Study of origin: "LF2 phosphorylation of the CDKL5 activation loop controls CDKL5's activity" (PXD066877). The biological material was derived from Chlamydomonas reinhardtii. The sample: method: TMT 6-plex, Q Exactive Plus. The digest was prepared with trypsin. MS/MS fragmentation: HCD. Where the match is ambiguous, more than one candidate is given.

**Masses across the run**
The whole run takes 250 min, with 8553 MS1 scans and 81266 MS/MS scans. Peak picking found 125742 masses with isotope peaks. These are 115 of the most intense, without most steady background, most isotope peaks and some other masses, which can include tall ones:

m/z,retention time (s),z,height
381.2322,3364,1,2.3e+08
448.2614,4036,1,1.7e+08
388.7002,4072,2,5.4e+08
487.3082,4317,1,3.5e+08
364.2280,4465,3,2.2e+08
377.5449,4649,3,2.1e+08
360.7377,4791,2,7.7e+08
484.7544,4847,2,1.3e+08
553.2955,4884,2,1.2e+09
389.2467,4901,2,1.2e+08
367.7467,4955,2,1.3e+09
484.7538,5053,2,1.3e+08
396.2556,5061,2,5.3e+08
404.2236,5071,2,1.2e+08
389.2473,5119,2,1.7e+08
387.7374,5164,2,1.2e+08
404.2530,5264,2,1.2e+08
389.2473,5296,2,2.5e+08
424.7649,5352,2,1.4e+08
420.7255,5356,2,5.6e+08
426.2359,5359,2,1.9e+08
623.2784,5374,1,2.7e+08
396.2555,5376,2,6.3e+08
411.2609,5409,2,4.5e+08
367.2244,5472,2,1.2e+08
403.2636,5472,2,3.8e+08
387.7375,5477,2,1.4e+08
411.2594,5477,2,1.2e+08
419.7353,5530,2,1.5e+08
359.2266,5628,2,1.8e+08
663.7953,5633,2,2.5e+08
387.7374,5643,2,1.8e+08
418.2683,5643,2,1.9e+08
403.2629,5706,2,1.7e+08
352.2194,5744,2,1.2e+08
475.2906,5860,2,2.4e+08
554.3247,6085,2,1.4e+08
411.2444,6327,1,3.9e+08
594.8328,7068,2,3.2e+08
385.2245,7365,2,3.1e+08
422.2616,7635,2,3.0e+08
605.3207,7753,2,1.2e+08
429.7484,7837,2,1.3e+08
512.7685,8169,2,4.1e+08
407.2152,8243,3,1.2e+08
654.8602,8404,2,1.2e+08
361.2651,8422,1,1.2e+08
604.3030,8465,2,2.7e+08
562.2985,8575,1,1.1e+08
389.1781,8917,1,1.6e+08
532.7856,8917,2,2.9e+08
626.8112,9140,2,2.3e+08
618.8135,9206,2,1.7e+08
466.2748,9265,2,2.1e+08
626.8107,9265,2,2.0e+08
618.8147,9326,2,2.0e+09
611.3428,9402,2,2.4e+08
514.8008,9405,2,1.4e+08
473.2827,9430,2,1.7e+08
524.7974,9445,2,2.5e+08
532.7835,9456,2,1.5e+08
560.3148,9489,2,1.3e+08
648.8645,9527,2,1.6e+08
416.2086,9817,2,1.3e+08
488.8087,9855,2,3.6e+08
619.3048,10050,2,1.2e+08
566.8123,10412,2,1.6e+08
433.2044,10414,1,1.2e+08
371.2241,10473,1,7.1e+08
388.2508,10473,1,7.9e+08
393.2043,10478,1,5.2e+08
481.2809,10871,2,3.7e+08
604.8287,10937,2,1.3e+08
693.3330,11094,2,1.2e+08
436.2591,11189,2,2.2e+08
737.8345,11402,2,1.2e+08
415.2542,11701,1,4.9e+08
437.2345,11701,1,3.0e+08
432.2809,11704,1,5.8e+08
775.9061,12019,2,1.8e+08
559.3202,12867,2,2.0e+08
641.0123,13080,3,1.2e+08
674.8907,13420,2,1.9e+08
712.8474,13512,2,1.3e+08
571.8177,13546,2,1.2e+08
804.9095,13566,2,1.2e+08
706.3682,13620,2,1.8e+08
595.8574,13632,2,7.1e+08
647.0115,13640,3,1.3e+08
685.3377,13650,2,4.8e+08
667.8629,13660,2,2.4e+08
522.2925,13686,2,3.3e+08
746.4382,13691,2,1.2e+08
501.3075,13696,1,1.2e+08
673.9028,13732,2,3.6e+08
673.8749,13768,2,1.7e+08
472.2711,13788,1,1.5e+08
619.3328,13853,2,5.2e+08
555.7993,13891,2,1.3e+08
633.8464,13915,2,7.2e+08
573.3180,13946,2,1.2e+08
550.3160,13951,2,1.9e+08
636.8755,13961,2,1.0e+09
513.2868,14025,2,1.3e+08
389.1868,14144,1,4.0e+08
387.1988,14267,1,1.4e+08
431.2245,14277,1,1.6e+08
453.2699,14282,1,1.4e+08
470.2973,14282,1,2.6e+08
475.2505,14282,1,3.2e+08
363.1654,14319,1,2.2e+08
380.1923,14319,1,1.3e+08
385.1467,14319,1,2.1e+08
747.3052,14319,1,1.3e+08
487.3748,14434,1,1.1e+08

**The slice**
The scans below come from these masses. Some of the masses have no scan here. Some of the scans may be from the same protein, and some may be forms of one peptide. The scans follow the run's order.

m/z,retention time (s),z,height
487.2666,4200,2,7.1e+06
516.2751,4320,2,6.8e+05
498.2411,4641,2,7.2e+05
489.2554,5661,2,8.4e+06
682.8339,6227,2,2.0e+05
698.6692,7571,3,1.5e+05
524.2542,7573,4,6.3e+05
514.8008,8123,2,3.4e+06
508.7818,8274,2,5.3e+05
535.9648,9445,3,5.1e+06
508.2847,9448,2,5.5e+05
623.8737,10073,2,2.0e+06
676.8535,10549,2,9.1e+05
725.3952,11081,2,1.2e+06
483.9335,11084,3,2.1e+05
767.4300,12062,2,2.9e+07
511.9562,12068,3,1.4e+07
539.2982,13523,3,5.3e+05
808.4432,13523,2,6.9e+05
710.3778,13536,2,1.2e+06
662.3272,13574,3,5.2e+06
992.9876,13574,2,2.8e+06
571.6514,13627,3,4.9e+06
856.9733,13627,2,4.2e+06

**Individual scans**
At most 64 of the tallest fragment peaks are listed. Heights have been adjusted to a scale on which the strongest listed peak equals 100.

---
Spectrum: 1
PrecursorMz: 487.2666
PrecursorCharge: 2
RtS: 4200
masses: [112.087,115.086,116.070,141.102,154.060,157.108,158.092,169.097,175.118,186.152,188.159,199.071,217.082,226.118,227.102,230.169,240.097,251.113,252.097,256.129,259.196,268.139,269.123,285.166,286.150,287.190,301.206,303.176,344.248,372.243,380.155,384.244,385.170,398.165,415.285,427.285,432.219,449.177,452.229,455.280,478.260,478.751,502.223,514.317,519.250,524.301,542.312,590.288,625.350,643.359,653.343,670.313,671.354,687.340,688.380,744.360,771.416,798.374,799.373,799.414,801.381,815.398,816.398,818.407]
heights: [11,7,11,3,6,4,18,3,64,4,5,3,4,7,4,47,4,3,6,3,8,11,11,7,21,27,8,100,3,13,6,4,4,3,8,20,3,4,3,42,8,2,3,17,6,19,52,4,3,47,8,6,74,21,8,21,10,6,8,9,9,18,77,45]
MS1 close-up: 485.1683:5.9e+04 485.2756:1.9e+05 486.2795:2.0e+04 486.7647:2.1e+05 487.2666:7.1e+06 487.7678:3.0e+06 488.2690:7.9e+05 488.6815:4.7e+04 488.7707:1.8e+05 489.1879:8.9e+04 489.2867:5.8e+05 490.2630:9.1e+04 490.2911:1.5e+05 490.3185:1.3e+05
Best hit: (+229.16)-GPASEQR 99%
From: EF-hand domain-containing protein (CHLRE_16g652400v5, A0A2K3CSY2)
Labelled peaks:
  112.087 imm(R-NH3)
  141.102 int. PA-CO
  157.108 y1-H2O
  158.092 y1-NH3
  169.097 int. PA
  175.118 y1
  199.071 int. SE-H2O
  217.082 int. SE
  230.169 whole tag
  256.129 int. PAS
  259.196 a1
  285.166 y2-H2O
  286.150 y2-NH3
  287.190 b1
  303.176 y2
  384.244 b2
  385.170 int. PASE
  427.285 a3
  432.219 y3
  455.280 b3
  478.260 parent-H2O^2
  478.751 parent-NH3^2
  502.223 y4-NH3
  514.317 a4
  519.250 y4
  524.301 b4-H2O
  542.312 b4
  590.288 y5
  643.359 a5
  653.343 b5-H2O
  670.313 y6-NH3
  671.354 b5
  687.340 y6
  771.416 a6
  799.414 b6

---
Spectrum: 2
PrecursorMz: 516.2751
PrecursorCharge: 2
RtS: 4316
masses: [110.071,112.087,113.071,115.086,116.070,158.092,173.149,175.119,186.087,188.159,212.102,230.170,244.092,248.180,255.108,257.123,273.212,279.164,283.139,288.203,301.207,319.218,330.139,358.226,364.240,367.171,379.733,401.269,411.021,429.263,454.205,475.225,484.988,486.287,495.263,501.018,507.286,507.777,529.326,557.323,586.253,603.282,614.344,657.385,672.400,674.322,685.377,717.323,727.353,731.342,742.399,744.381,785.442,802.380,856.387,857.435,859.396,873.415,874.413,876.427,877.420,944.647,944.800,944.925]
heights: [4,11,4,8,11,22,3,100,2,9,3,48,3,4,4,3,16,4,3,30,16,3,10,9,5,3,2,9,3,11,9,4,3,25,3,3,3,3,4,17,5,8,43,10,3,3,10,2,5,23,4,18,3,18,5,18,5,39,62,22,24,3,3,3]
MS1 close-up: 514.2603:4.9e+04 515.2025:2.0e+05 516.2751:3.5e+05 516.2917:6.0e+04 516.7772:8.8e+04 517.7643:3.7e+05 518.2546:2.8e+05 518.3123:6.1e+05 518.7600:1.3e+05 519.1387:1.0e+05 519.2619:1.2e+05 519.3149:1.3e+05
Best hit: (+229.16)-AGAGAGAGDR 99%
From: Uncharacterized protein (CHLRE_12g502550v5, A0A2K3D353)
Labelled peaks:
  112.087 imm(R-NH3)
  158.092 y1-NH3
  175.119 y1
  186.087 int. GAG
  230.170 whole tag
  244.092 int. AGD
  257.123 int. GAGA
  273.212 a1
  301.207 b1
  330.139 y3-NH3
  358.226 b2
  401.269 a3
  429.263 b3
  475.225 y5
  486.287 b4
  529.326 a5
  557.323 b5
  586.253 y7-NH3
  603.282 y7
  614.344 b6
  657.385 a7
  674.322 y8
  685.377 b7
  731.342 y9
  742.399 b8
  857.435 b9

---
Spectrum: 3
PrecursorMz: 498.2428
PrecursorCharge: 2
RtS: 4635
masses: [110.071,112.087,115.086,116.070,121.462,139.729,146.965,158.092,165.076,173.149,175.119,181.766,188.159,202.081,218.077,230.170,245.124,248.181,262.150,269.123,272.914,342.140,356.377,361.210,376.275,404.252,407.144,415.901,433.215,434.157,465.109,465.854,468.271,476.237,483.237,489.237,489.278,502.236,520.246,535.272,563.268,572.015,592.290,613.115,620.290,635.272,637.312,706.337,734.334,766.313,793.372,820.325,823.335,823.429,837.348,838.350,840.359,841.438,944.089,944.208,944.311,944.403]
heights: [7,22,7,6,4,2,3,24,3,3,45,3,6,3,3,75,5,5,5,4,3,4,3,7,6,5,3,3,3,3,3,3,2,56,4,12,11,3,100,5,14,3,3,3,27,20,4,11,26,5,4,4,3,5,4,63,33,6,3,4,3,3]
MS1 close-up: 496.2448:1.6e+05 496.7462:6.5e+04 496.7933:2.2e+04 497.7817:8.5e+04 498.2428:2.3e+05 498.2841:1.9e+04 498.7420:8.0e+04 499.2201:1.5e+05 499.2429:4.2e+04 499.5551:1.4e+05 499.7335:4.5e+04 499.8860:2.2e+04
Best hit: (+229.16)-MDSGNSR 99%
From: EF-hand domain-containing protein (CHLRE_16g652400v5, A0A2K3CSY2)
Labelled peaks:
  112.087 imm(R-NH3)
  158.092 y1-NH3
  175.119 y1
  202.081 int. NS
  230.170 whole tag
  245.124 y2-NH3
  262.150 y2
  361.210 b1
  433.215 y4
  476.237 b2
  489.237 parent-H2O^2
  502.236 y5-H2O
  520.246 y5
  535.272 a3
  563.268 b3
  620.290 b4
  635.272 y6
  706.337 a5
  734.334 b5

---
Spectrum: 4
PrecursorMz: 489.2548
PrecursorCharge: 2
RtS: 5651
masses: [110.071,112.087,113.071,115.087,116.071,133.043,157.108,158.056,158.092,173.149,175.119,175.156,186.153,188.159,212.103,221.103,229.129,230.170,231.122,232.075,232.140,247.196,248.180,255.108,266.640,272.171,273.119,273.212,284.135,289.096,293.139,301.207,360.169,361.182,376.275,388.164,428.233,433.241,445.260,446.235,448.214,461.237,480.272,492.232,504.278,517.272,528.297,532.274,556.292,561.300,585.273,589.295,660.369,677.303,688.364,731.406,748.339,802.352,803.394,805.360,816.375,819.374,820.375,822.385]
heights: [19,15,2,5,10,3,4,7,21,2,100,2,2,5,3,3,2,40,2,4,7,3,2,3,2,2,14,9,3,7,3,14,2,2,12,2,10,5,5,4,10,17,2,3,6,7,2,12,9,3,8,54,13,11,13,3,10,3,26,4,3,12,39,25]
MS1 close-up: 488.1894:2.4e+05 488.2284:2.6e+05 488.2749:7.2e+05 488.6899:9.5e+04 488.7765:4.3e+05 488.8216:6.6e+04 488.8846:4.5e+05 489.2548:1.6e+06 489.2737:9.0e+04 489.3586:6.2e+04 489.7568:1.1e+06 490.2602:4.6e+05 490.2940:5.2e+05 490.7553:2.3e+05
Best hit: (+229.16)-AC(+57.02)AGVDR 99%
From: EF-hand domain-containing protein (CHLRE_16g652400v5, A0A2K3CSY2)
Labelled peaks:
  112.087 imm(R-NH3)
  133.043 imm(C(cam))
  157.108 y1-H2O
  158.092 y1-NH3
  175.119 y1
  230.170 whole tag
  232.075 int. C(+57.02)A
  273.119 y2-NH3
  273.212 a1
  289.096 int. C(+57.02)AG
  301.207 b1
  388.164 int. C(+57.02)AGV
  433.241 a2
  446.235 y4
  461.237 b2
  504.278 a3
  517.272 y5
  532.274 b3
  561.300 a4
  589.295 b4
  660.369 a5
  677.303 y6
  688.364 b5
  803.394 b6

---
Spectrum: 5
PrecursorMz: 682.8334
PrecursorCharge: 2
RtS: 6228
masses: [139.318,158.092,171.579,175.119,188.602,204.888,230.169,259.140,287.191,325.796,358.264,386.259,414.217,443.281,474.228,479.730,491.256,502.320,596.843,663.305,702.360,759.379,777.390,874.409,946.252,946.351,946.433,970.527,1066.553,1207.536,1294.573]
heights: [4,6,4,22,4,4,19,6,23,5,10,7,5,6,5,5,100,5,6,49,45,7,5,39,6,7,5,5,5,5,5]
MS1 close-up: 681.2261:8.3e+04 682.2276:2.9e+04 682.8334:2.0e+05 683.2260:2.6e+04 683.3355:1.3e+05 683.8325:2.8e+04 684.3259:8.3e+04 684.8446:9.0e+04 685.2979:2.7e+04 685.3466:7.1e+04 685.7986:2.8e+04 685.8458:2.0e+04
Best hit: (+229.16)-GVGSGN(+0.98)GDGSATR 99%
From: EF-hand domain-containing protein (CHLRE_16g652400v5, A0A2K3CSY2)
Labelled peaks:
  158.092 y1-NH3
  175.119 y1
  230.169 whole tag
  259.140 y2-NH3
  287.191 b1
  358.264 a2
  386.259 b2
  443.281 b3
  474.228 y5-NH3
  491.256 y5
  663.305 y7
  702.360 b6
  759.379 b7
  874.409 b8

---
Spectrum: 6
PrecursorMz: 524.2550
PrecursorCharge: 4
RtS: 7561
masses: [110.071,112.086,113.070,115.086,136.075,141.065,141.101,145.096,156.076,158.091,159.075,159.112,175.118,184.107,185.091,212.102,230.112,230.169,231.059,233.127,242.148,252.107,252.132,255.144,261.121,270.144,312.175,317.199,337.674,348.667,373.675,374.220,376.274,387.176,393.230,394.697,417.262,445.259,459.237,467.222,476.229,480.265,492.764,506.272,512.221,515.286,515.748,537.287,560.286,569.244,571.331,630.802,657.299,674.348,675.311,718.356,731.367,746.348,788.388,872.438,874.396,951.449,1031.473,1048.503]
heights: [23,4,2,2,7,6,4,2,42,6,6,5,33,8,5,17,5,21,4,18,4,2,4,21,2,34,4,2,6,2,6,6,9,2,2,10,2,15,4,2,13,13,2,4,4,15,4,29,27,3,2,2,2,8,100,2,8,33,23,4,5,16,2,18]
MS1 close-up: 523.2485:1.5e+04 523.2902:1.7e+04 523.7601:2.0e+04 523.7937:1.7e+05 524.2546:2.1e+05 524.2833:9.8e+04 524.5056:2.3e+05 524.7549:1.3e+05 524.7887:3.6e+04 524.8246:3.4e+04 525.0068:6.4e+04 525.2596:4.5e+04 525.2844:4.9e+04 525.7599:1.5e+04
Best hit: (+229.16)-SGADDAAGTAPYGGHGPAHR 99%
From: EF-hand domain-containing protein (CHLRE_16g652400v5, A0A2K3CSY2)
Labelled peaks:
  110.071 imm(H)
  112.086 imm(R-NH3)
  136.075 imm(Y)
  141.065 int. GT-H2O
  158.091 y1-NH3
  159.075 int. GT
  175.118 y1
  212.102 int. AGT-H2O
  230.112 int. AGT
  230.169 whole tag
  231.059 int. DD
  233.127 int. PY-CO
  252.107 int. GGH
  252.132 int. TAP-H2O
  261.121 int. PY
  270.144 int. TAP
  312.175 y2
  317.199 b1
  337.674 y6^2
  374.220 b2
  394.697 y8^2
  417.262 a3
  445.259 b3
  476.229 y9^2
  480.265 y4
  512.221 int. PYGGH
  537.287 y5
  560.286 b4
  569.244 int. PYGGHG
  657.299 b5-H2O
  674.348 y6
  675.311 b5
  718.356 a6
  731.367 y7
  746.348 b6
  788.388 y8
  951.449 y9
  1031.473 y10-NH3
  1048.503 y10

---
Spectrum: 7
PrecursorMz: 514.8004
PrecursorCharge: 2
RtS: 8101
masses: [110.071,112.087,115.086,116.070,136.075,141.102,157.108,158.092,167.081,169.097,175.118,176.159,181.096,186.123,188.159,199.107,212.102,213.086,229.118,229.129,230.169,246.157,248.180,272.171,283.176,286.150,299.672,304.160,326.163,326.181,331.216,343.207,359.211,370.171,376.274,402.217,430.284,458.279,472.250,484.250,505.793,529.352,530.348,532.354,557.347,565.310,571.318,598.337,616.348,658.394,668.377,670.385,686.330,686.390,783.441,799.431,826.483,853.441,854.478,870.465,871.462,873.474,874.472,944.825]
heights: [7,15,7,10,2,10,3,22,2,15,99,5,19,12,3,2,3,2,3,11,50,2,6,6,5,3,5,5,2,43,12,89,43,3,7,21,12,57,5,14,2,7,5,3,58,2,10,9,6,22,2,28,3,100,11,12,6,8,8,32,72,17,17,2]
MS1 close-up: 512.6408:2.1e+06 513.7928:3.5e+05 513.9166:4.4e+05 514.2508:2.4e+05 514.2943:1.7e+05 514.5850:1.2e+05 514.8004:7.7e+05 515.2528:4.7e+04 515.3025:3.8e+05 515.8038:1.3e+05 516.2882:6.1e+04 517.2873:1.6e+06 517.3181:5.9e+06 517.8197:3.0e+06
Best hit: (+229.16)-EVVEPAR 99%
From: Uncharacterized protein (CHLRE_17g734500v5, A8IW47)
Labelled peaks:
  112.087 imm(R-NH3)
  141.102 int. PA-CO
  157.108 y1-H2O
  158.092 y1-NH3
  169.097 int. PA
  175.118 y1
  229.118 int. VE
  229.129 y2-NH3
  230.169 whole tag
  246.157 y2
  326.181 y3-NH3
  331.216 a1
  343.207 y3
  359.211 b1
  430.284 a2
  458.279 b2
  472.250 y4
  505.793 parent-H2O^2
  529.352 a3
  557.347 b3
  571.318 y5
  658.394 a4
  668.377 b4-H2O
  670.385 y6
  686.390 b4
  783.441 b5
  826.483 a6
  854.478 b6

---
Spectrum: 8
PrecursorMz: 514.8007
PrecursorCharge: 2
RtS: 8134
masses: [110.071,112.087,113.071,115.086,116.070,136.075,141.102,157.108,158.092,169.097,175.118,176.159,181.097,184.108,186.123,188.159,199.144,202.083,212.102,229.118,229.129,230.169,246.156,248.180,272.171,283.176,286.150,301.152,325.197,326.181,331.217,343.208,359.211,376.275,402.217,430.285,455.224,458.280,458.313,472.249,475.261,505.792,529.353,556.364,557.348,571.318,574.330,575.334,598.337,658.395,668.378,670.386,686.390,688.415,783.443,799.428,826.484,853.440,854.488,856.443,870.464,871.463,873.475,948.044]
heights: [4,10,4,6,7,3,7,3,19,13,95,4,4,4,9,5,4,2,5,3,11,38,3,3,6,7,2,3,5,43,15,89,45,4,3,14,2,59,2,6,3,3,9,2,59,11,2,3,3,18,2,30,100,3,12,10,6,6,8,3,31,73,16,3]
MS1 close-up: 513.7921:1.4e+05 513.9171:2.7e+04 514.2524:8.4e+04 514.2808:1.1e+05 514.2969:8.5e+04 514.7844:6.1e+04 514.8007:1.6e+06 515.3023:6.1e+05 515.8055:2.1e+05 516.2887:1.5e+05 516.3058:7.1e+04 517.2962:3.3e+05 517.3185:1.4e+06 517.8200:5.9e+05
Same precursor as scan 7. Shared peaks include that scan's b4, b5, y1, y2, y3, y4, y5 and y6.
Best hit: (+229.16)-EVVEPAR 99%
From: Uncharacterized protein (CHLRE_17g734500v5, A8IW47)
Labelled peaks:
  112.087 imm(R-NH3)
  141.102 int. PA-CO
  157.108 y1-H2O
  158.092 y1-NH3
  169.097 int. PA
  175.118 y1
  199.144 int. VV
  229.118 int. VE
  229.129 y2-NH3
  230.169 whole tag
  246.156 y2
  325.197 y3-H2O
  326.181 y3-NH3
  331.217 a1
  343.208 y3
  359.211 b1
  430.285 a2
  455.224 y4-NH3
  458.280 b2
  472.249 y4
  505.792 parent-H2O^2
  529.353 a3
  557.348 b3
  571.318 y5
  658.395 a4
  668.378 b4-H2O
  670.386 y6
  686.390 b4
  783.443 b5

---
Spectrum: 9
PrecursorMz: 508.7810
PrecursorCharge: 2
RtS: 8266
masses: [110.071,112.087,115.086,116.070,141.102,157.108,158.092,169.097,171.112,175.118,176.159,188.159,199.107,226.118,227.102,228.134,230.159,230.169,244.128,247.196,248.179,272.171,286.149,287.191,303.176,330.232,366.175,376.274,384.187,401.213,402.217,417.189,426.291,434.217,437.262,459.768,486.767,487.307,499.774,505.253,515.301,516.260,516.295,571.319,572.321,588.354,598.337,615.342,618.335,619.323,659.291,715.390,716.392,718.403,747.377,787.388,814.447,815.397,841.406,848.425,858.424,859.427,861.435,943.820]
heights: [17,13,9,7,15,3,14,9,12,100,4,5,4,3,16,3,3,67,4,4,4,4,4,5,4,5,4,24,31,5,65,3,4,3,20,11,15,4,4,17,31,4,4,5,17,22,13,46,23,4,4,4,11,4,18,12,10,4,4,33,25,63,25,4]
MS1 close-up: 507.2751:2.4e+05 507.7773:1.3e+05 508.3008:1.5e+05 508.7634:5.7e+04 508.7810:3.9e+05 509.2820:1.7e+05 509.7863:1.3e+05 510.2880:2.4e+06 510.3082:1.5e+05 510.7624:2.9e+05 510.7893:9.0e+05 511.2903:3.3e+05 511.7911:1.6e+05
Best hit: (+229.16)-GDLTPER 65%
From: tRNA/rRNA methyltransferase SpoU type domain-containing protein (CHLRE_09g392950v5, A0A2K3DDC7), if the peptide is right
Labelled peaks:
  112.087 imm(R-NH3)
  157.108 y1-H2O
  158.092 y1-NH3
  175.118 y1
  230.169 whole tag
  286.149 y2-H2O
  287.191 b1
  384.187 y3-NH3
  401.213 y3
  402.217 b2
  487.307 a3
  499.774 parent-H2O^2
  515.301 b3
  598.337 b4-H2O
  615.342 y5

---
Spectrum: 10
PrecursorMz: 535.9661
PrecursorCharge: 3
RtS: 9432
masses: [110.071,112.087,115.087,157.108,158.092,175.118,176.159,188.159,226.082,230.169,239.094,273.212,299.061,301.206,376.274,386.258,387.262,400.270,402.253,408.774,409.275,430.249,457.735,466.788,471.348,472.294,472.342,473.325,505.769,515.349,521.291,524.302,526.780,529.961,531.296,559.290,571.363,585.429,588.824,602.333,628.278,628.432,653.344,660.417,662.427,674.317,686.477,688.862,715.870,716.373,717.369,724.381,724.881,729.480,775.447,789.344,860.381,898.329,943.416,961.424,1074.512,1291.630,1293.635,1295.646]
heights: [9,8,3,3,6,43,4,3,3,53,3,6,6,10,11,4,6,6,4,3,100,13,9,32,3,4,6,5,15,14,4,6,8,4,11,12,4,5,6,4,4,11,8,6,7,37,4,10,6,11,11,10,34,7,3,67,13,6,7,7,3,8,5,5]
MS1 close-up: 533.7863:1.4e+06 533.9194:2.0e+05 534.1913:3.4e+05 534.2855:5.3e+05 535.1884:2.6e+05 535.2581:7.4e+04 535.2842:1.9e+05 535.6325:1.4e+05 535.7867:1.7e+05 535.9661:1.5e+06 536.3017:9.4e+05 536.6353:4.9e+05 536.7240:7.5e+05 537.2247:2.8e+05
Best hit: (+229.16)-AEEDDATLK(+229.16)R 99%
From: EF-hand domain-containing protein (CHLRE_16g652400v5, A0A2K3CSY2)
Labelled peaks:
  112.087 imm(R-NH3)
  157.108 y1-H2O
  158.092 y1-NH3
  175.118 y1
  230.169 whole tag
  273.212 a1
  301.206 b1
  400.270 y5-H2O^2
  402.253 a2
  409.275 y5^2
  430.249 b2
  466.788 y6^2
  471.348 int. LK(+229.16)
  515.349 y2-NH3
  524.302 y7^2
  529.961 parent-H2O^3
  531.296 a3
  559.290 b3
  588.824 y8^2
  628.432 y3-NH3
  653.344 y9^2
  674.317 b4
  729.480 y4-NH3
  789.344 b5
  860.381 b6
  943.416 b7-H2O
  961.424 b7
  1074.512 b8

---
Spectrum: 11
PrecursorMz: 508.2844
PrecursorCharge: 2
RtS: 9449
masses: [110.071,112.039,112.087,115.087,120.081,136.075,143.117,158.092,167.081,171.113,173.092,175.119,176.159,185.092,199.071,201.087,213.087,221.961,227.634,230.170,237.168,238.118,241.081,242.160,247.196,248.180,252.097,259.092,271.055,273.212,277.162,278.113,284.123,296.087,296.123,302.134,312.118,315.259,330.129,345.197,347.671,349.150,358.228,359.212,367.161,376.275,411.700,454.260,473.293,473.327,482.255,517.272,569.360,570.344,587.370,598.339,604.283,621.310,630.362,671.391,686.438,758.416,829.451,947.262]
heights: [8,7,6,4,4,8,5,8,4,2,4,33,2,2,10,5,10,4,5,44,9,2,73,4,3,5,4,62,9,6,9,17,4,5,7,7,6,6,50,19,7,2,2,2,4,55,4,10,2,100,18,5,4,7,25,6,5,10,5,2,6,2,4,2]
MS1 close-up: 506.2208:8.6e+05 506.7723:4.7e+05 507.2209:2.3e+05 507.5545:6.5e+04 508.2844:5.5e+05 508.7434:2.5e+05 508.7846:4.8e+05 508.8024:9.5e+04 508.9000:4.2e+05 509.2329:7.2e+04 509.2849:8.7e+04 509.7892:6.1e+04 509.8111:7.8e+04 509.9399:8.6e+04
Best hit: (+42.01)-SEAVNPK(+229.16) 99%
From: Ribosomal protein eL8/eL30/eS12/Gadd45 domain-containing protein (CHLRE_06g249250v5, A0A2K3DLU5)
Labelled peaks:
  143.117 int. AV-CO
  171.113 int. AV
  173.092 int. EA-CO
  201.087 int. EA
  230.170 whole tag
  241.081 b2-H2O
  259.092 b2
  302.134 a3
  312.118 b3-H2O
  330.129 b3
  376.275 y1
  473.327 y2
  569.360 y3-H2O
  570.344 y3-NH3
  587.370 y3
  686.438 y4

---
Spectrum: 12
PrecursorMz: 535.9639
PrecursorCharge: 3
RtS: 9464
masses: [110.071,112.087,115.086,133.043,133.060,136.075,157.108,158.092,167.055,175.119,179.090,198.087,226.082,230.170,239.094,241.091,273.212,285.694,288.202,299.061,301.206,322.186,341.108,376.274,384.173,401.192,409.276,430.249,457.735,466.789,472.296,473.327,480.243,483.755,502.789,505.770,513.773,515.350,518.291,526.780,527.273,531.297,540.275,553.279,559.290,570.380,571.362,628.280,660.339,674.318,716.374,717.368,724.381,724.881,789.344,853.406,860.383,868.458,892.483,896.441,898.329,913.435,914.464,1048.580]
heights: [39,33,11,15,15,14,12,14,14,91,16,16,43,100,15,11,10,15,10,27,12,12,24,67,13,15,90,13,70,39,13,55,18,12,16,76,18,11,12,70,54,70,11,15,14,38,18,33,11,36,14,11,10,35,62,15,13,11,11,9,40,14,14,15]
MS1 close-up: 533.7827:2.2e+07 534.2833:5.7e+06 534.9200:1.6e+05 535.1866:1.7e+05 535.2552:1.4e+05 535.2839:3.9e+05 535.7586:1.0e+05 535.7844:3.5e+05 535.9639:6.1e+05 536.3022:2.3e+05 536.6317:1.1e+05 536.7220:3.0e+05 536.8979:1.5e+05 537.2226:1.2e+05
Same precursor as scan 10. Recurring here: that scan's b2, b3, b4, b5, b6, y1, y5^2 and y6^2.
Best hit: (+229.16)-AEEDDATLK(+229.16)R 90%
From: EF-hand domain-containing protein (CHLRE_16g652400v5, A0A2K3CSY2)
Labelled peaks:
  112.087 imm(R-NH3)
  157.108 y1-H2O
  158.092 y1-NH3
  175.119 y1
  230.170 whole tag
  273.212 a1
  301.206 b1
  409.276 y5^2
  430.249 b2
  466.789 y6^2
  515.350 y2-NH3
  531.297 a3
  559.290 b3
  674.318 b4
  789.344 b5
  860.383 b6

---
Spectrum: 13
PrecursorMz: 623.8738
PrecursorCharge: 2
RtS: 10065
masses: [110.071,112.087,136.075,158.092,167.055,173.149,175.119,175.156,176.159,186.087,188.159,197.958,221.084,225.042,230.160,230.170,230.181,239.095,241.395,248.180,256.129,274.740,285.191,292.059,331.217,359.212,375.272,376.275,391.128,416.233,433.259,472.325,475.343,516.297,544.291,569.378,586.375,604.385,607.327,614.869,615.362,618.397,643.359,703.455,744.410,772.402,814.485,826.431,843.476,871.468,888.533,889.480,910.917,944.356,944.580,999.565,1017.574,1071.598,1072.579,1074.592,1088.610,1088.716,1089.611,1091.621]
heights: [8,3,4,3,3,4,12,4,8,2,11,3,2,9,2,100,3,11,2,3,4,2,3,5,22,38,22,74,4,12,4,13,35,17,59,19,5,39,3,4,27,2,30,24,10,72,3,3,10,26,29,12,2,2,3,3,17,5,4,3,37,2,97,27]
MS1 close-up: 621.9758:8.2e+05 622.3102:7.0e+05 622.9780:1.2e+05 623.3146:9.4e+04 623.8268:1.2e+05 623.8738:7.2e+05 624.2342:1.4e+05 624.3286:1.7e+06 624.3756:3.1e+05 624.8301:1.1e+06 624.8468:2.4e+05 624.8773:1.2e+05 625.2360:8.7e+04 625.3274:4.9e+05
Best hit: (+229.16)-EGQVEVK(+229.16) 95%
From: Uncharacterized protein (CHLRE_17g734500v5, A8IW47)
Labelled peaks:
  158.092 int. GQ-CO
  186.087 int. GQ
  230.170 whole tag
  331.217 a1
  359.212 b1
  376.275 y1
  416.233 b2
  475.343 y2
  516.297 a3
  544.291 b3
  586.375 y3-H2O
  604.385 y3
  614.869 parent-H2O^2
  615.362 parent-NH3^2
  643.359 b4
  703.455 y4
  744.410 a5
  772.402 b5
  814.485 y5-NH3
  843.476 a6
  871.468 b6
  888.533 y6

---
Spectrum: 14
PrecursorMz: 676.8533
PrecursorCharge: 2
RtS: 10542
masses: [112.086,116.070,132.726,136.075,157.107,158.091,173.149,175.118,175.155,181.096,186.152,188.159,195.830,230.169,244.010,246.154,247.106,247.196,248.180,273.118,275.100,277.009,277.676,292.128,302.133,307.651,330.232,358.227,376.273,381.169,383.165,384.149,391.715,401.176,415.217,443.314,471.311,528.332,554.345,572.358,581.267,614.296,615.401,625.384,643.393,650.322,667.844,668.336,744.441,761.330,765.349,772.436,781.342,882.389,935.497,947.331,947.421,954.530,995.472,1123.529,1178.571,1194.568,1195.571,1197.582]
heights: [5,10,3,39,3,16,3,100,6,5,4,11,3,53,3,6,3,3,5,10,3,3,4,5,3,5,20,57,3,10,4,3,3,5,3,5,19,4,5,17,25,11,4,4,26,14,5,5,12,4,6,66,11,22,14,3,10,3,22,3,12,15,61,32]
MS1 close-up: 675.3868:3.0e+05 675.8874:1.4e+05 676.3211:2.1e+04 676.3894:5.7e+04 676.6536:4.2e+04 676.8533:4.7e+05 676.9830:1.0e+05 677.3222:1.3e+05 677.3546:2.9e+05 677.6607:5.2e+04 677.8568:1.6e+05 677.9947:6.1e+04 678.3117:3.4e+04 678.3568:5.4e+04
Best hit: (+229.16)-QLTAEYQDR 99%
From: EF-hand domain-containing protein (CHLRE_16g652400v5, A0A2K3CSY2)
Labelled peaks:
  112.086 imm(R-NH3)
  136.075 imm(Y)
  157.107 y1-H2O
  158.091 y1-NH3
  175.118 y1
  230.169 whole tag
  273.118 y2-NH3
  292.128 int. YQ
  302.133 int. TAE
  330.232 a1
  358.227 b1
  401.176 y3-NH3
  415.217 int. LTAE
  443.314 a2
  471.311 b2
  554.345 b3-H2O
  572.358 b3
  581.267 y4
  615.401 a4
  625.384 b4-H2O
  643.393 b4
  667.844 parent-H2O^2
  668.336 parent-NH3^2
  744.441 a5
  772.436 b5
  781.342 y6
  882.389 y7
  935.497 b6
  995.472 y8
  1178.571 b8

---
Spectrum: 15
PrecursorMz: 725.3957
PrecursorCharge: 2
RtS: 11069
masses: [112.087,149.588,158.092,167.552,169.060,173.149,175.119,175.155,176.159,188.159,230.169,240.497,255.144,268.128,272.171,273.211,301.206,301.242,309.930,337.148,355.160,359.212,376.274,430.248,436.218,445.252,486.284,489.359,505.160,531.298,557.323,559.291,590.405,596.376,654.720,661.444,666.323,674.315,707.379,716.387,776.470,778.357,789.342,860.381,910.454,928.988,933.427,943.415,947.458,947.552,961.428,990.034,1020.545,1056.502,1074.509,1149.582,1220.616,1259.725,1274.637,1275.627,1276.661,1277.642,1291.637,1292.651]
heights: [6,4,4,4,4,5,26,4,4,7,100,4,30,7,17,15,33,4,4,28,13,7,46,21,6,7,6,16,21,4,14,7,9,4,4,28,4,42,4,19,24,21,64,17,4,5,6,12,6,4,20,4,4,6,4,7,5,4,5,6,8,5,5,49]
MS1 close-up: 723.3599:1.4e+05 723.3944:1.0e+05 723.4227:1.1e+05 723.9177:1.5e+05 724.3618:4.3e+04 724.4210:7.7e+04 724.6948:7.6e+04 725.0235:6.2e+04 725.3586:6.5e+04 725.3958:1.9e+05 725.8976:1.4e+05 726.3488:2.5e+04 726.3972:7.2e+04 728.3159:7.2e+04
Compared with scan 12, the neutral mass is about 156.09 Da lighter. Recurring here: that scan's b1, b2, b3, b4, b5 and b6.
Best hit: (+229.16)-AEEDDATLK(+229.16) 99%
From: EF-hand domain-containing protein (CHLRE_16g652400v5, A0A2K3CSY2)
Labelled peaks:
  230.169 whole tag
  273.211 a1
  301.206 b1
  376.274 y1
  430.248 b2
  489.359 y2
  531.298 a3
  559.291 b3
  590.405 y3
  661.444 y4
  674.315 b4
  716.387 parent-H2O^2
  776.470 y5
  789.342 b5
  860.381 b6
  933.427 a7
  943.415 b7-H2O
  961.428 b7
  1020.545 y7
  1056.502 b8-H2O
  1074.509 b8
  1149.582 y8

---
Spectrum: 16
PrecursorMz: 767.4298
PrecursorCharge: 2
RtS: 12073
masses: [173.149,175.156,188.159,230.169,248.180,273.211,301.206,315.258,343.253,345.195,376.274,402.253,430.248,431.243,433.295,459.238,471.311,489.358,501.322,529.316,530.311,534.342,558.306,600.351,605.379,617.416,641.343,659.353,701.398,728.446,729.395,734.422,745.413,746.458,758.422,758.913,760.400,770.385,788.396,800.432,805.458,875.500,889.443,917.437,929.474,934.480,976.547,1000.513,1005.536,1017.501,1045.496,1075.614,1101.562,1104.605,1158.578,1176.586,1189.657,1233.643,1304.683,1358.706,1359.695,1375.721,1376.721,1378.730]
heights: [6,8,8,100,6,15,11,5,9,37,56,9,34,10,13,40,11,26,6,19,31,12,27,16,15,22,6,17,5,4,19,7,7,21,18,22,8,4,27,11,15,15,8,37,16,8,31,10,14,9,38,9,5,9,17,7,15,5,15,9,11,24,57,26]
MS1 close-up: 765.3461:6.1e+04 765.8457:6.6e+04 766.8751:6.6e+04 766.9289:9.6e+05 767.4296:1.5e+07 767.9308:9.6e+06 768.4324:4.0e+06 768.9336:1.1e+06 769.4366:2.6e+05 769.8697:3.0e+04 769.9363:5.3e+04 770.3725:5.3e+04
Best hit: (+229.16)-AEVAEAEATGK(+229.16) 99%
From: EF-hand domain-containing protein (CHLRE_16g652400v5, A0A2K3CSY2)
Labelled peaks:
  230.169 whole tag
  273.211 a1
  301.206 b1
  376.274 y1
  402.253 a2
  430.248 b2
  433.295 y2
  459.238 y7-NH3^2
  501.322 a3
  529.316 b3
  534.342 y3
  600.351 b4
  605.379 y4
  701.398 a5
  729.395 b5
  734.422 y5
  758.422 parent-H2O^2
  758.913 parent-NH3^2
  800.432 b6
  805.458 y6
  929.474 b7
  1000.513 b8
  1005.536 y8
  1101.562 b9
  1104.605 y9
  1158.578 b10
  1233.643 y10
Another precursor seems to contribute: (+229.16)-DNVTEEQLK(+229.16) (2+), giving y2 489.358, b3 558.306, y3 617.416, b4 659.353, y4 746.458, b5 788.396, y5 875.500, b6 917.437, y6 976.547, b7 1045.496, y7 1075.614, y8 1189.657

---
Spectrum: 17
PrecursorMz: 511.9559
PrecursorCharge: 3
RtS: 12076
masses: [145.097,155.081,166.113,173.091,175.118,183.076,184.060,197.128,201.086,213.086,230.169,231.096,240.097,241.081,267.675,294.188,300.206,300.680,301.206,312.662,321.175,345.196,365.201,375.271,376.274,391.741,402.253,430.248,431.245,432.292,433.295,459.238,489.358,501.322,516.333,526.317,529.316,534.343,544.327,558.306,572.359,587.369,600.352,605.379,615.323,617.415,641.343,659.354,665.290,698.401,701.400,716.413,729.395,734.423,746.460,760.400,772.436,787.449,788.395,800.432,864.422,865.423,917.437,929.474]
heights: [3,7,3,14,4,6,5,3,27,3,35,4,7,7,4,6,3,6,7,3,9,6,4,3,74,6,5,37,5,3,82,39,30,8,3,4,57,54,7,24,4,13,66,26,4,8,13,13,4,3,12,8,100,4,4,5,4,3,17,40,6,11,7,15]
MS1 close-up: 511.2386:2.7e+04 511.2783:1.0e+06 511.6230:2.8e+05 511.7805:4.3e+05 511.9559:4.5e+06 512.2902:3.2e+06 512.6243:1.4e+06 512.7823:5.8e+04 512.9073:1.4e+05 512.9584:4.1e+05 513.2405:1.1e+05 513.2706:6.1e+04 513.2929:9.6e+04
The same neutral mass as scan 16, at another charge and at about the same time. Recurring here: that scan's b5, b6, b7, y1, y2, y3, y4 and y5.
Best hit: (+229.16)-AEVAEAEATGK(+229.16) 99%
From: EF-hand domain-containing protein (CHLRE_16g652400v5, A0A2K3CSY2)
Labelled peaks:
  145.097 int. AT-CO
  155.081 int. AT-H2O
  173.091 int. AT
  183.076 int. AE-H2O
  201.086 int. AE
  230.169 whole tag
  267.675 y3^2
  294.188 y4-H2O^2
  301.206 b1
  376.274 y1
  402.253 a2
  430.248 b2
  433.295 y2
  459.238 y7-NH3^2
  501.322 a3
  516.333 y3-H2O
  529.316 b3
  534.343 y3
  572.359 a4
  587.369 y4-H2O
  600.352 b4
  605.379 y4
  701.400 a5
  716.413 y5-H2O
  729.395 b5
  734.423 y5
  772.436 a6
  787.449 y6-H2O
  800.432 b6
  929.474 b7

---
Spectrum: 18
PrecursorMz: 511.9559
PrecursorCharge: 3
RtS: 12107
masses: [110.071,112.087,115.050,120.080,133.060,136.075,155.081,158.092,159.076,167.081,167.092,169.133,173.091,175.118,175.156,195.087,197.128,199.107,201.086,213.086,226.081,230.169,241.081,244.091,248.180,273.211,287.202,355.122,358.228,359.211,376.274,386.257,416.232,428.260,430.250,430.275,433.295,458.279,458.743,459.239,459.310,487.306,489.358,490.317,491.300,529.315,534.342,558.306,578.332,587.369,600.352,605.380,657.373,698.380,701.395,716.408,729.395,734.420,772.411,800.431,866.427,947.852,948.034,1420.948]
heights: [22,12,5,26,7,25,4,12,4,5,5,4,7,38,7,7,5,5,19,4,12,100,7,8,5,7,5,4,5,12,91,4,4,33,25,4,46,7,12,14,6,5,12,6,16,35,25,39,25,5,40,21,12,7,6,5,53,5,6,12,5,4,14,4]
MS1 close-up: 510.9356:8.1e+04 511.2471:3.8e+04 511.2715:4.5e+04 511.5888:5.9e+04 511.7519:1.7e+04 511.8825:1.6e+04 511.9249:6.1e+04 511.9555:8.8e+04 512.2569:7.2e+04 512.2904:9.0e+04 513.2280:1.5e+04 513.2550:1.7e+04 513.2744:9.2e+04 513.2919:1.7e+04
Same precursor as scan 17. Recurring here: that scan's b4, b5, b6, y1, y2, y3, y4 and y5.
Best hit: (+229.16)-AEVAEAEATGK(+229.16) 99%
From: EF-hand domain-containing protein (CHLRE_16g652400v5, A0A2K3CSY2)
Labelled peaks:
  230.169 whole tag
  273.211 a1
  376.274 y1
  430.250 b2
  433.295 y2
  458.743 y7-H2O^2
  459.239 y7-NH3^2
  529.315 b3
  534.342 y3
  587.369 y4-H2O
  600.352 b4
  605.380 y4
  701.395 a5
  716.408 y5-H2O
  729.395 b5
  734.420 y5
  800.431 b6

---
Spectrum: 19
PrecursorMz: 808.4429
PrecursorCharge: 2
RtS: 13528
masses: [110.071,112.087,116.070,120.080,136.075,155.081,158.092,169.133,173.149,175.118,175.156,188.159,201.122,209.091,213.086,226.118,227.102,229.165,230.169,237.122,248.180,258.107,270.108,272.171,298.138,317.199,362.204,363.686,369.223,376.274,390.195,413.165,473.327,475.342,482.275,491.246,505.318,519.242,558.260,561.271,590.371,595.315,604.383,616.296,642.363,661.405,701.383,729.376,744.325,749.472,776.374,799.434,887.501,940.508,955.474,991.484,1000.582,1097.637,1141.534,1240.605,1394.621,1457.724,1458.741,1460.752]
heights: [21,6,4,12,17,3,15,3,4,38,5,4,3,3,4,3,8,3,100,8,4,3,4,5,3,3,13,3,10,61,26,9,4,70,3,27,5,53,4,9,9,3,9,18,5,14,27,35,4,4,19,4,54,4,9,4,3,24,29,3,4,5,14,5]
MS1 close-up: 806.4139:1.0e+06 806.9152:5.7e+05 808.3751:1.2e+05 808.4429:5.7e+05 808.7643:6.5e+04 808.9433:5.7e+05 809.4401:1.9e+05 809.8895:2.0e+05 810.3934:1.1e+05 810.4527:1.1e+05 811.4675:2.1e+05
Best hit: (+229.16)-C(+57.02)EPLPEADVK(+229.16) 99%
From: Serine/threonine-protein phosphatase (CHLRE_03g199983v5, A8JBP0)
Labelled peaks:
  209.091 int. EP-H2O
  227.102 int. EP
  230.169 whole tag
  298.138 int. PEA
  362.204 a1
  376.274 y1
  390.195 b1
  413.165 int. PEAD
  475.342 y2
  491.246 a2
  519.242 b2
  590.371 y3
  616.296 b3
  661.405 y4
  701.383 a4
  729.376 b4
  799.434 parent-H2O^2
  887.501 y6
  955.474 b6
  1000.582 y7
  1097.637 y8
  1141.534 b8
  1240.605 b9

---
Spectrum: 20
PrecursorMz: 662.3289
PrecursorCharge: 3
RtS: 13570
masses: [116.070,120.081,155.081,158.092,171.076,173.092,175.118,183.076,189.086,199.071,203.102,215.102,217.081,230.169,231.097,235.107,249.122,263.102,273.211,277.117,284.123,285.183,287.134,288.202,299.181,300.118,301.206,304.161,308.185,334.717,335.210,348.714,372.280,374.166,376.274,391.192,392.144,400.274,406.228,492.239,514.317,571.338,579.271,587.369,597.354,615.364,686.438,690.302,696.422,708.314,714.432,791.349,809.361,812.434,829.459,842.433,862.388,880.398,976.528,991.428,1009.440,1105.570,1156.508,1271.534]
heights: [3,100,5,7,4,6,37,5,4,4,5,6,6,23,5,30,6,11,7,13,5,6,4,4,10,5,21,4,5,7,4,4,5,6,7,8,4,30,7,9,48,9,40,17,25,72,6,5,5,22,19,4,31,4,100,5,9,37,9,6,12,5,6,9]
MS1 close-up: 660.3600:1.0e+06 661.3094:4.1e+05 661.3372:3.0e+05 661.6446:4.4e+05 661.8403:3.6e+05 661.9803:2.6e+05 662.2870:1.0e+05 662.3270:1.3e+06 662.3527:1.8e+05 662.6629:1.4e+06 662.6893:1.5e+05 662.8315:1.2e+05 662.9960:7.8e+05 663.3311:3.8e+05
Best hit: (+229.16)-AVNTVDFEATESTSER 99%
From: EF-hand domain-containing protein (CHLRE_16g652400v5, A0A2K3CSY2)
Labelled peaks:
  120.081 imm(F)
  155.081 int. AT-H2O
  158.092 y1-NH3
  171.076 int. ST-H2O
  173.092 int. AT
  175.118 y1
  189.086 int. ST
  199.071 int. ES-H2O
  203.102 int. TE-CO
  215.102 int. VD
  217.081 int. ES
  230.169 whole tag
  231.097 int. TE
  235.107 int. DF-CO
  249.122 int. FE-CO
  263.102 int. DF
  273.211 a1
  277.117 int. FE
  287.134 y2-NH3
  301.206 b1
  304.161 y2
  372.280 a2
  374.166 y3-NH3
  391.192 y3
  392.144 int. DFE
  400.274 b2
  492.239 y4
  514.317 b3
  579.271 y5
  587.369 a4
  597.354 b4-H2O
  615.364 b4
  686.438 a5
  690.302 y6-H2O
  696.422 b5-H2O
  708.314 y6
  714.432 b5
  791.349 y7-H2O
  809.361 y7
  812.434 b6-NH3
  829.459 b6
  862.388 y8-H2O
  880.398 y8
  976.528 b7
  991.428 y9-H2O
  1009.440 y9
  1105.570 b8
  1156.508 y10
  1271.534 y11

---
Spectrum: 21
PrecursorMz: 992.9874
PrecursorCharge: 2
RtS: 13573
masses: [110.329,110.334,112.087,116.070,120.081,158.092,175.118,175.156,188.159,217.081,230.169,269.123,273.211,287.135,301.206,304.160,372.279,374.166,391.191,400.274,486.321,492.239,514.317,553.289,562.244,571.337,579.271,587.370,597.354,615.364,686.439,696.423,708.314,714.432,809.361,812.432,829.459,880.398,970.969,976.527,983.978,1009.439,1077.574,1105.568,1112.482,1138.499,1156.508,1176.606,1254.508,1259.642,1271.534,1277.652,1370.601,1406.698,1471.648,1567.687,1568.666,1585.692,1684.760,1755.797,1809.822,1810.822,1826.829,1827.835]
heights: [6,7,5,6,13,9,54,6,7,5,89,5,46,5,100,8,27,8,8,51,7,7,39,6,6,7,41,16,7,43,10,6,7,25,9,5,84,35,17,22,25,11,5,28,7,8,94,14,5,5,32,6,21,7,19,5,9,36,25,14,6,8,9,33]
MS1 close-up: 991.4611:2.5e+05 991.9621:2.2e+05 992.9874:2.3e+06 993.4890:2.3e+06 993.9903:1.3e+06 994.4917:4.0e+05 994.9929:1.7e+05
Same neutral mass as scan 20, at another charge and at about the same time. Shared peaks include scan 20's y4, y5, y6, y7, y8, y9, y10 and y11.
Best hit: (+229.16)-AVNTVDFEATESTSER 99%
From: EF-hand domain-containing protein (CHLRE_16g652400v5, A0A2K3CSY2)
Labelled peaks:
  112.087 imm(R-NH3)
  120.081 imm(F)
  158.092 y1-NH3
  175.118 y1
  217.081 int. ES
  230.169 whole tag
  273.211 a1
  287.135 y2-NH3
  301.206 b1
  304.160 y2
  372.279 a2
  374.166 y3-NH3
  391.191 y3
  400.274 b2
  486.321 a3
  492.239 y4
  514.317 b3
  562.244 y5-NH3
  579.271 y5
  587.370 a4
  597.354 b4-H2O
  615.364 b4
  686.439 a5
  696.423 b5-H2O
  708.314 y6
  714.432 b5
  809.361 y7
  812.432 b6-NH3
  829.459 b6
  880.398 y8
  976.527 b7
  983.978 parent-H2O^2
  1009.439 y9
  1077.574 a8
  1105.568 b8
  1138.499 y10-H2O
  1156.508 y10
  1176.606 b9
  1254.508 y11-NH3
  1259.642 b10-H2O
  1271.534 y11
  1277.652 b10
  1370.601 y12
  1406.698 b11
  1471.648 y13
  1567.687 y14-H2O
  1568.666 y14-NH3
  1585.692 y14
  1684.760 y15

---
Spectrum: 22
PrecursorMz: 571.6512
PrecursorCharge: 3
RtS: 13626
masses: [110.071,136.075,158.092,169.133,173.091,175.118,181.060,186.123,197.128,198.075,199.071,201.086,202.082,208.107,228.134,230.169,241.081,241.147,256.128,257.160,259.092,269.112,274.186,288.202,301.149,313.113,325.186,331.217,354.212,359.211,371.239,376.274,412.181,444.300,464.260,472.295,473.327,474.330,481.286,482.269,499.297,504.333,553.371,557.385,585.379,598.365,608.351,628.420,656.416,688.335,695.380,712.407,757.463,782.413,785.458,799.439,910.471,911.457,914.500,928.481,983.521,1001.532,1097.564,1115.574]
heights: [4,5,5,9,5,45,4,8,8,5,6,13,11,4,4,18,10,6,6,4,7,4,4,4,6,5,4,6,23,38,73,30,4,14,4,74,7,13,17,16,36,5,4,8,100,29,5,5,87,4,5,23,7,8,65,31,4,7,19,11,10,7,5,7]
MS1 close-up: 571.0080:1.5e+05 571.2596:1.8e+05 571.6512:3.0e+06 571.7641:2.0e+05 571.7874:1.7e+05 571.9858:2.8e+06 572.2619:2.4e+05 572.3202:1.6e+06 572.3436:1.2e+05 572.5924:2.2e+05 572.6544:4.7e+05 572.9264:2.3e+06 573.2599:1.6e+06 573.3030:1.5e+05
Best hit: (+229.16)-EILAEESNVQPVR 99%
From: Serine/threonine-protein phosphatase (CHLRE_03g199983v5, A8JBP0)
Labelled peaks:
  158.092 y1-NH3
  169.133 int. PV-CO
  173.091 int. AE-CO
  175.118 y1
  186.123 y3^2
  197.128 int. PV
  201.086 int. AE
  202.082 int. SN
  228.134 int. VQ
  230.169 whole tag
  241.081 int. EE-H2O
  257.160 y2-NH3
  259.092 int. EE
  274.186 y2
  301.149 int. SNV
  325.186 int. VQP
  331.217 a1
  354.212 y3-NH3
  359.211 b1
  371.239 y3
  444.300 a2
  472.295 b2
  481.286 y4-H2O
  482.269 y4-NH3
  499.297 y4
  557.385 a3
  585.379 b3
  598.365 y5
  628.420 a4
  656.416 b4
  695.380 y6-NH3
  712.407 y6
  757.463 a5
  782.413 y7-NH3
  785.458 b5
  799.439 y7
  910.471 y8-H2O
  911.457 y8-NH3
  914.500 b6
  928.481 y8
  983.521 b7-H2O
  1001.532 b7
  1097.564 b8-H2O
  1115.574 b8

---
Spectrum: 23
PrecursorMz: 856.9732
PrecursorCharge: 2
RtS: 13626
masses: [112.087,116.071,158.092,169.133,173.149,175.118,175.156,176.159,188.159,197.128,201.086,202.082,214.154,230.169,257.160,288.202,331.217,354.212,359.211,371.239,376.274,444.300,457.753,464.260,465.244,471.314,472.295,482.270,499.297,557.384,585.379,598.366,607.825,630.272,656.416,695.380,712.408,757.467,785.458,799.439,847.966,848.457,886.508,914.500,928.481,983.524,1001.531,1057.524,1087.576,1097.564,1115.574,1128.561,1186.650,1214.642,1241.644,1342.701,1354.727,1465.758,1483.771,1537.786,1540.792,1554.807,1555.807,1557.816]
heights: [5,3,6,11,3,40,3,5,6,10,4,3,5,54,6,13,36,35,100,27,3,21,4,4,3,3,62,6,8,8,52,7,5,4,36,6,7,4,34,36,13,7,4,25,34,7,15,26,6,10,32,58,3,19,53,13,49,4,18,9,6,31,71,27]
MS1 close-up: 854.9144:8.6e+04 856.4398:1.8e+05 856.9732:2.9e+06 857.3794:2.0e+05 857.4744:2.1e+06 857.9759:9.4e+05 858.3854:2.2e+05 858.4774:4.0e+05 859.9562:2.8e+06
The same neutral mass as scan 22, in a different charge state and at about the same time. Shared peaks include scan 22's b8, y1, y3, y4, y5, y6, y7 and y8.
Best hit: (+229.16)-EILAEESNVQPVR 99%
From: Serine/threonine-protein phosphatase (CHLRE_03g199983v5, A8JBP0)
Labelled peaks:
  112.087 imm(R-NH3)
  158.092 y1-NH3
  169.133 int. PV-CO
  175.118 y1
  197.128 int. PV
  201.086 int. AE
  202.082 int. SN
  230.169 whole tag
  257.160 y2-NH3
  331.217 a1
  354.212 y3-NH3
  359.211 b1
  371.239 y3
  444.300 a2
  472.295 b2
  482.270 y4-NH3
  499.297 y4
  557.384 a3
  585.379 b3
  598.366 y5
  656.416 b4
  695.380 y6-NH3
  712.408 y6
  757.467 a5
  785.458 b5
  799.439 y7
  847.966 parent-H2O^2
  848.457 parent-NH3^2
  886.508 a6
  914.500 b6
  928.481 y8
  983.524 b7-H2O
  1001.531 b7
  1057.524 y9
  1087.576 a8
  1097.564 b8-H2O
  1115.574 b8
  1128.561 y10
  1186.650 a9
  1214.642 b9
  1241.644 y11
  1342.701 b10
  1354.727 y12

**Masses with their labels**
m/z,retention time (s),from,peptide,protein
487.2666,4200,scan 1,(+229.16)-GPASEQR,EF-hand domain-containing protein (A0A2K3CSY2)
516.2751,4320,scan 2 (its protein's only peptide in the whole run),(+229.16)-AGAGAGAGDR,Uncharacterized protein (A0A2K3D353) (rests on one peptide)
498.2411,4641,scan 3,(+229.16)-MDSGNSR,EF-hand domain-containing protein (A0A2K3CSY2)
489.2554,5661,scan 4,(+229.16)-AC(+57.02)AGVDR,EF-hand domain-containing protein (A0A2K3CSY2)
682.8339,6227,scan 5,(+229.16)-GVGSGN(+0.98)GDGSATR,EF-hand domain-containing protein (A0A2K3CSY2)
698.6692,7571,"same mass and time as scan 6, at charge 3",(+229.16)-SGADDAAGTAPYGGHGPAHR,EF-hand domain-containing protein (A0A2K3CSY2)
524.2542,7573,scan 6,(+229.16)-SGADDAAGTAPYGGHGPAHR,EF-hand domain-containing protein (A0A2K3CSY2)
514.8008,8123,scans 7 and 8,(+229.16)-EVVEPAR,Uncharacterized protein (A8IW47)
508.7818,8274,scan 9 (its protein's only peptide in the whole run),(+229.16)-GDLTPER (uncertain),"tRNA/rRNA methyltransferase SpoU type domain-containing protein (A0A2K3DDC7), if the peptide is right (rests on one peptide)"
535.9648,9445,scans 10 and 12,(+229.16)-AEEDDATLK(+229.16)R,EF-hand domain-containing protein (A0A2K3CSY2)
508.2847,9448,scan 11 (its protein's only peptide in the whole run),(+42.01)-SEAVNPK(+229.16),Ribosomal protein eL8/eL30/eS12/Gadd45 domain-containing protein (A0A2K3DLU5) (rests on one peptide)
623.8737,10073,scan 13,(+229.16)-EGQVEVK(+229.16),Uncharacterized protein (A8IW47)
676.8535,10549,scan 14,(+229.16)-QLTAEYQDR,EF-hand domain-containing protein (A0A2K3CSY2)
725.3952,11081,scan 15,(+229.16)-AEEDDATLK(+229.16),EF-hand domain-containing protein (A0A2K3CSY2)
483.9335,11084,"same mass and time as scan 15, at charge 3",(+229.16)-AEEDDATLK(+229.16),EF-hand domain-containing protein (A0A2K3CSY2)
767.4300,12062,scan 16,(+229.16)-AEVAEAEATGK(+229.16),EF-hand domain-containing protein (A0A2K3CSY2)
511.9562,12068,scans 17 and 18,(+229.16)-AEVAEAEATGK(+229.16),EF-hand domain-containing protein (A0A2K3CSY2)
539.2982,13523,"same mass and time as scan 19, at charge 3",(+229.16)-C(+57.02)EPLPEADVK(+229.16),Serine/threonine-protein phosphatase (A8JBP0)
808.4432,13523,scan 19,(+229.16)-C(+57.02)EPLPEADVK(+229.16),Serine/threonine-protein phosphatase (A8JBP0)
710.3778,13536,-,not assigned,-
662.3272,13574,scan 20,(+229.16)-AVNTVDFEATESTSER,EF-hand domain-containing protein (A0A2K3CSY2)
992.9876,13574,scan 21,(+229.16)-AVNTVDFEATESTSER,EF-hand domain-containing protein (A0A2K3CSY2)
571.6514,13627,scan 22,(+229.16)-EILAEESNVQPVR,Serine/threonine-protein phosphatase (A8JBP0)
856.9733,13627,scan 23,(+229.16)-EILAEESNVQPVR,Serine/threonine-protein phosphatase (A8JBP0)

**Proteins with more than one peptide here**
- Scans 1, 3, 4, 5, 6, 10, 12, 14, 15, 16, 17, 18, 20 and 21: 10 peptides of EF-hand domain-containing protein (CHLRE_16g652400v5, A0A2K3CSY2). These scans cover residues 700-710, 868-874, 897-912, 1381-1393, 1411-1420, 1697-1703, 1735-1754, 2390-2398 and 2851-2857 of its 2863 residues.
- Scans 7, 8 and 13: 2 peptides of Uncharacterized protein (CHLRE_17g734500v5, A8IW47). These scans cover residues 59-65 and 144-150 of its 232 residues.
- Scans 19, 22 and 23: 2 peptides of Serine/threonine-protein phosphatase (CHLRE_03g199983v5, A8JBP0). These scans cover residues 21-30 and 38-50 of its 314 residues.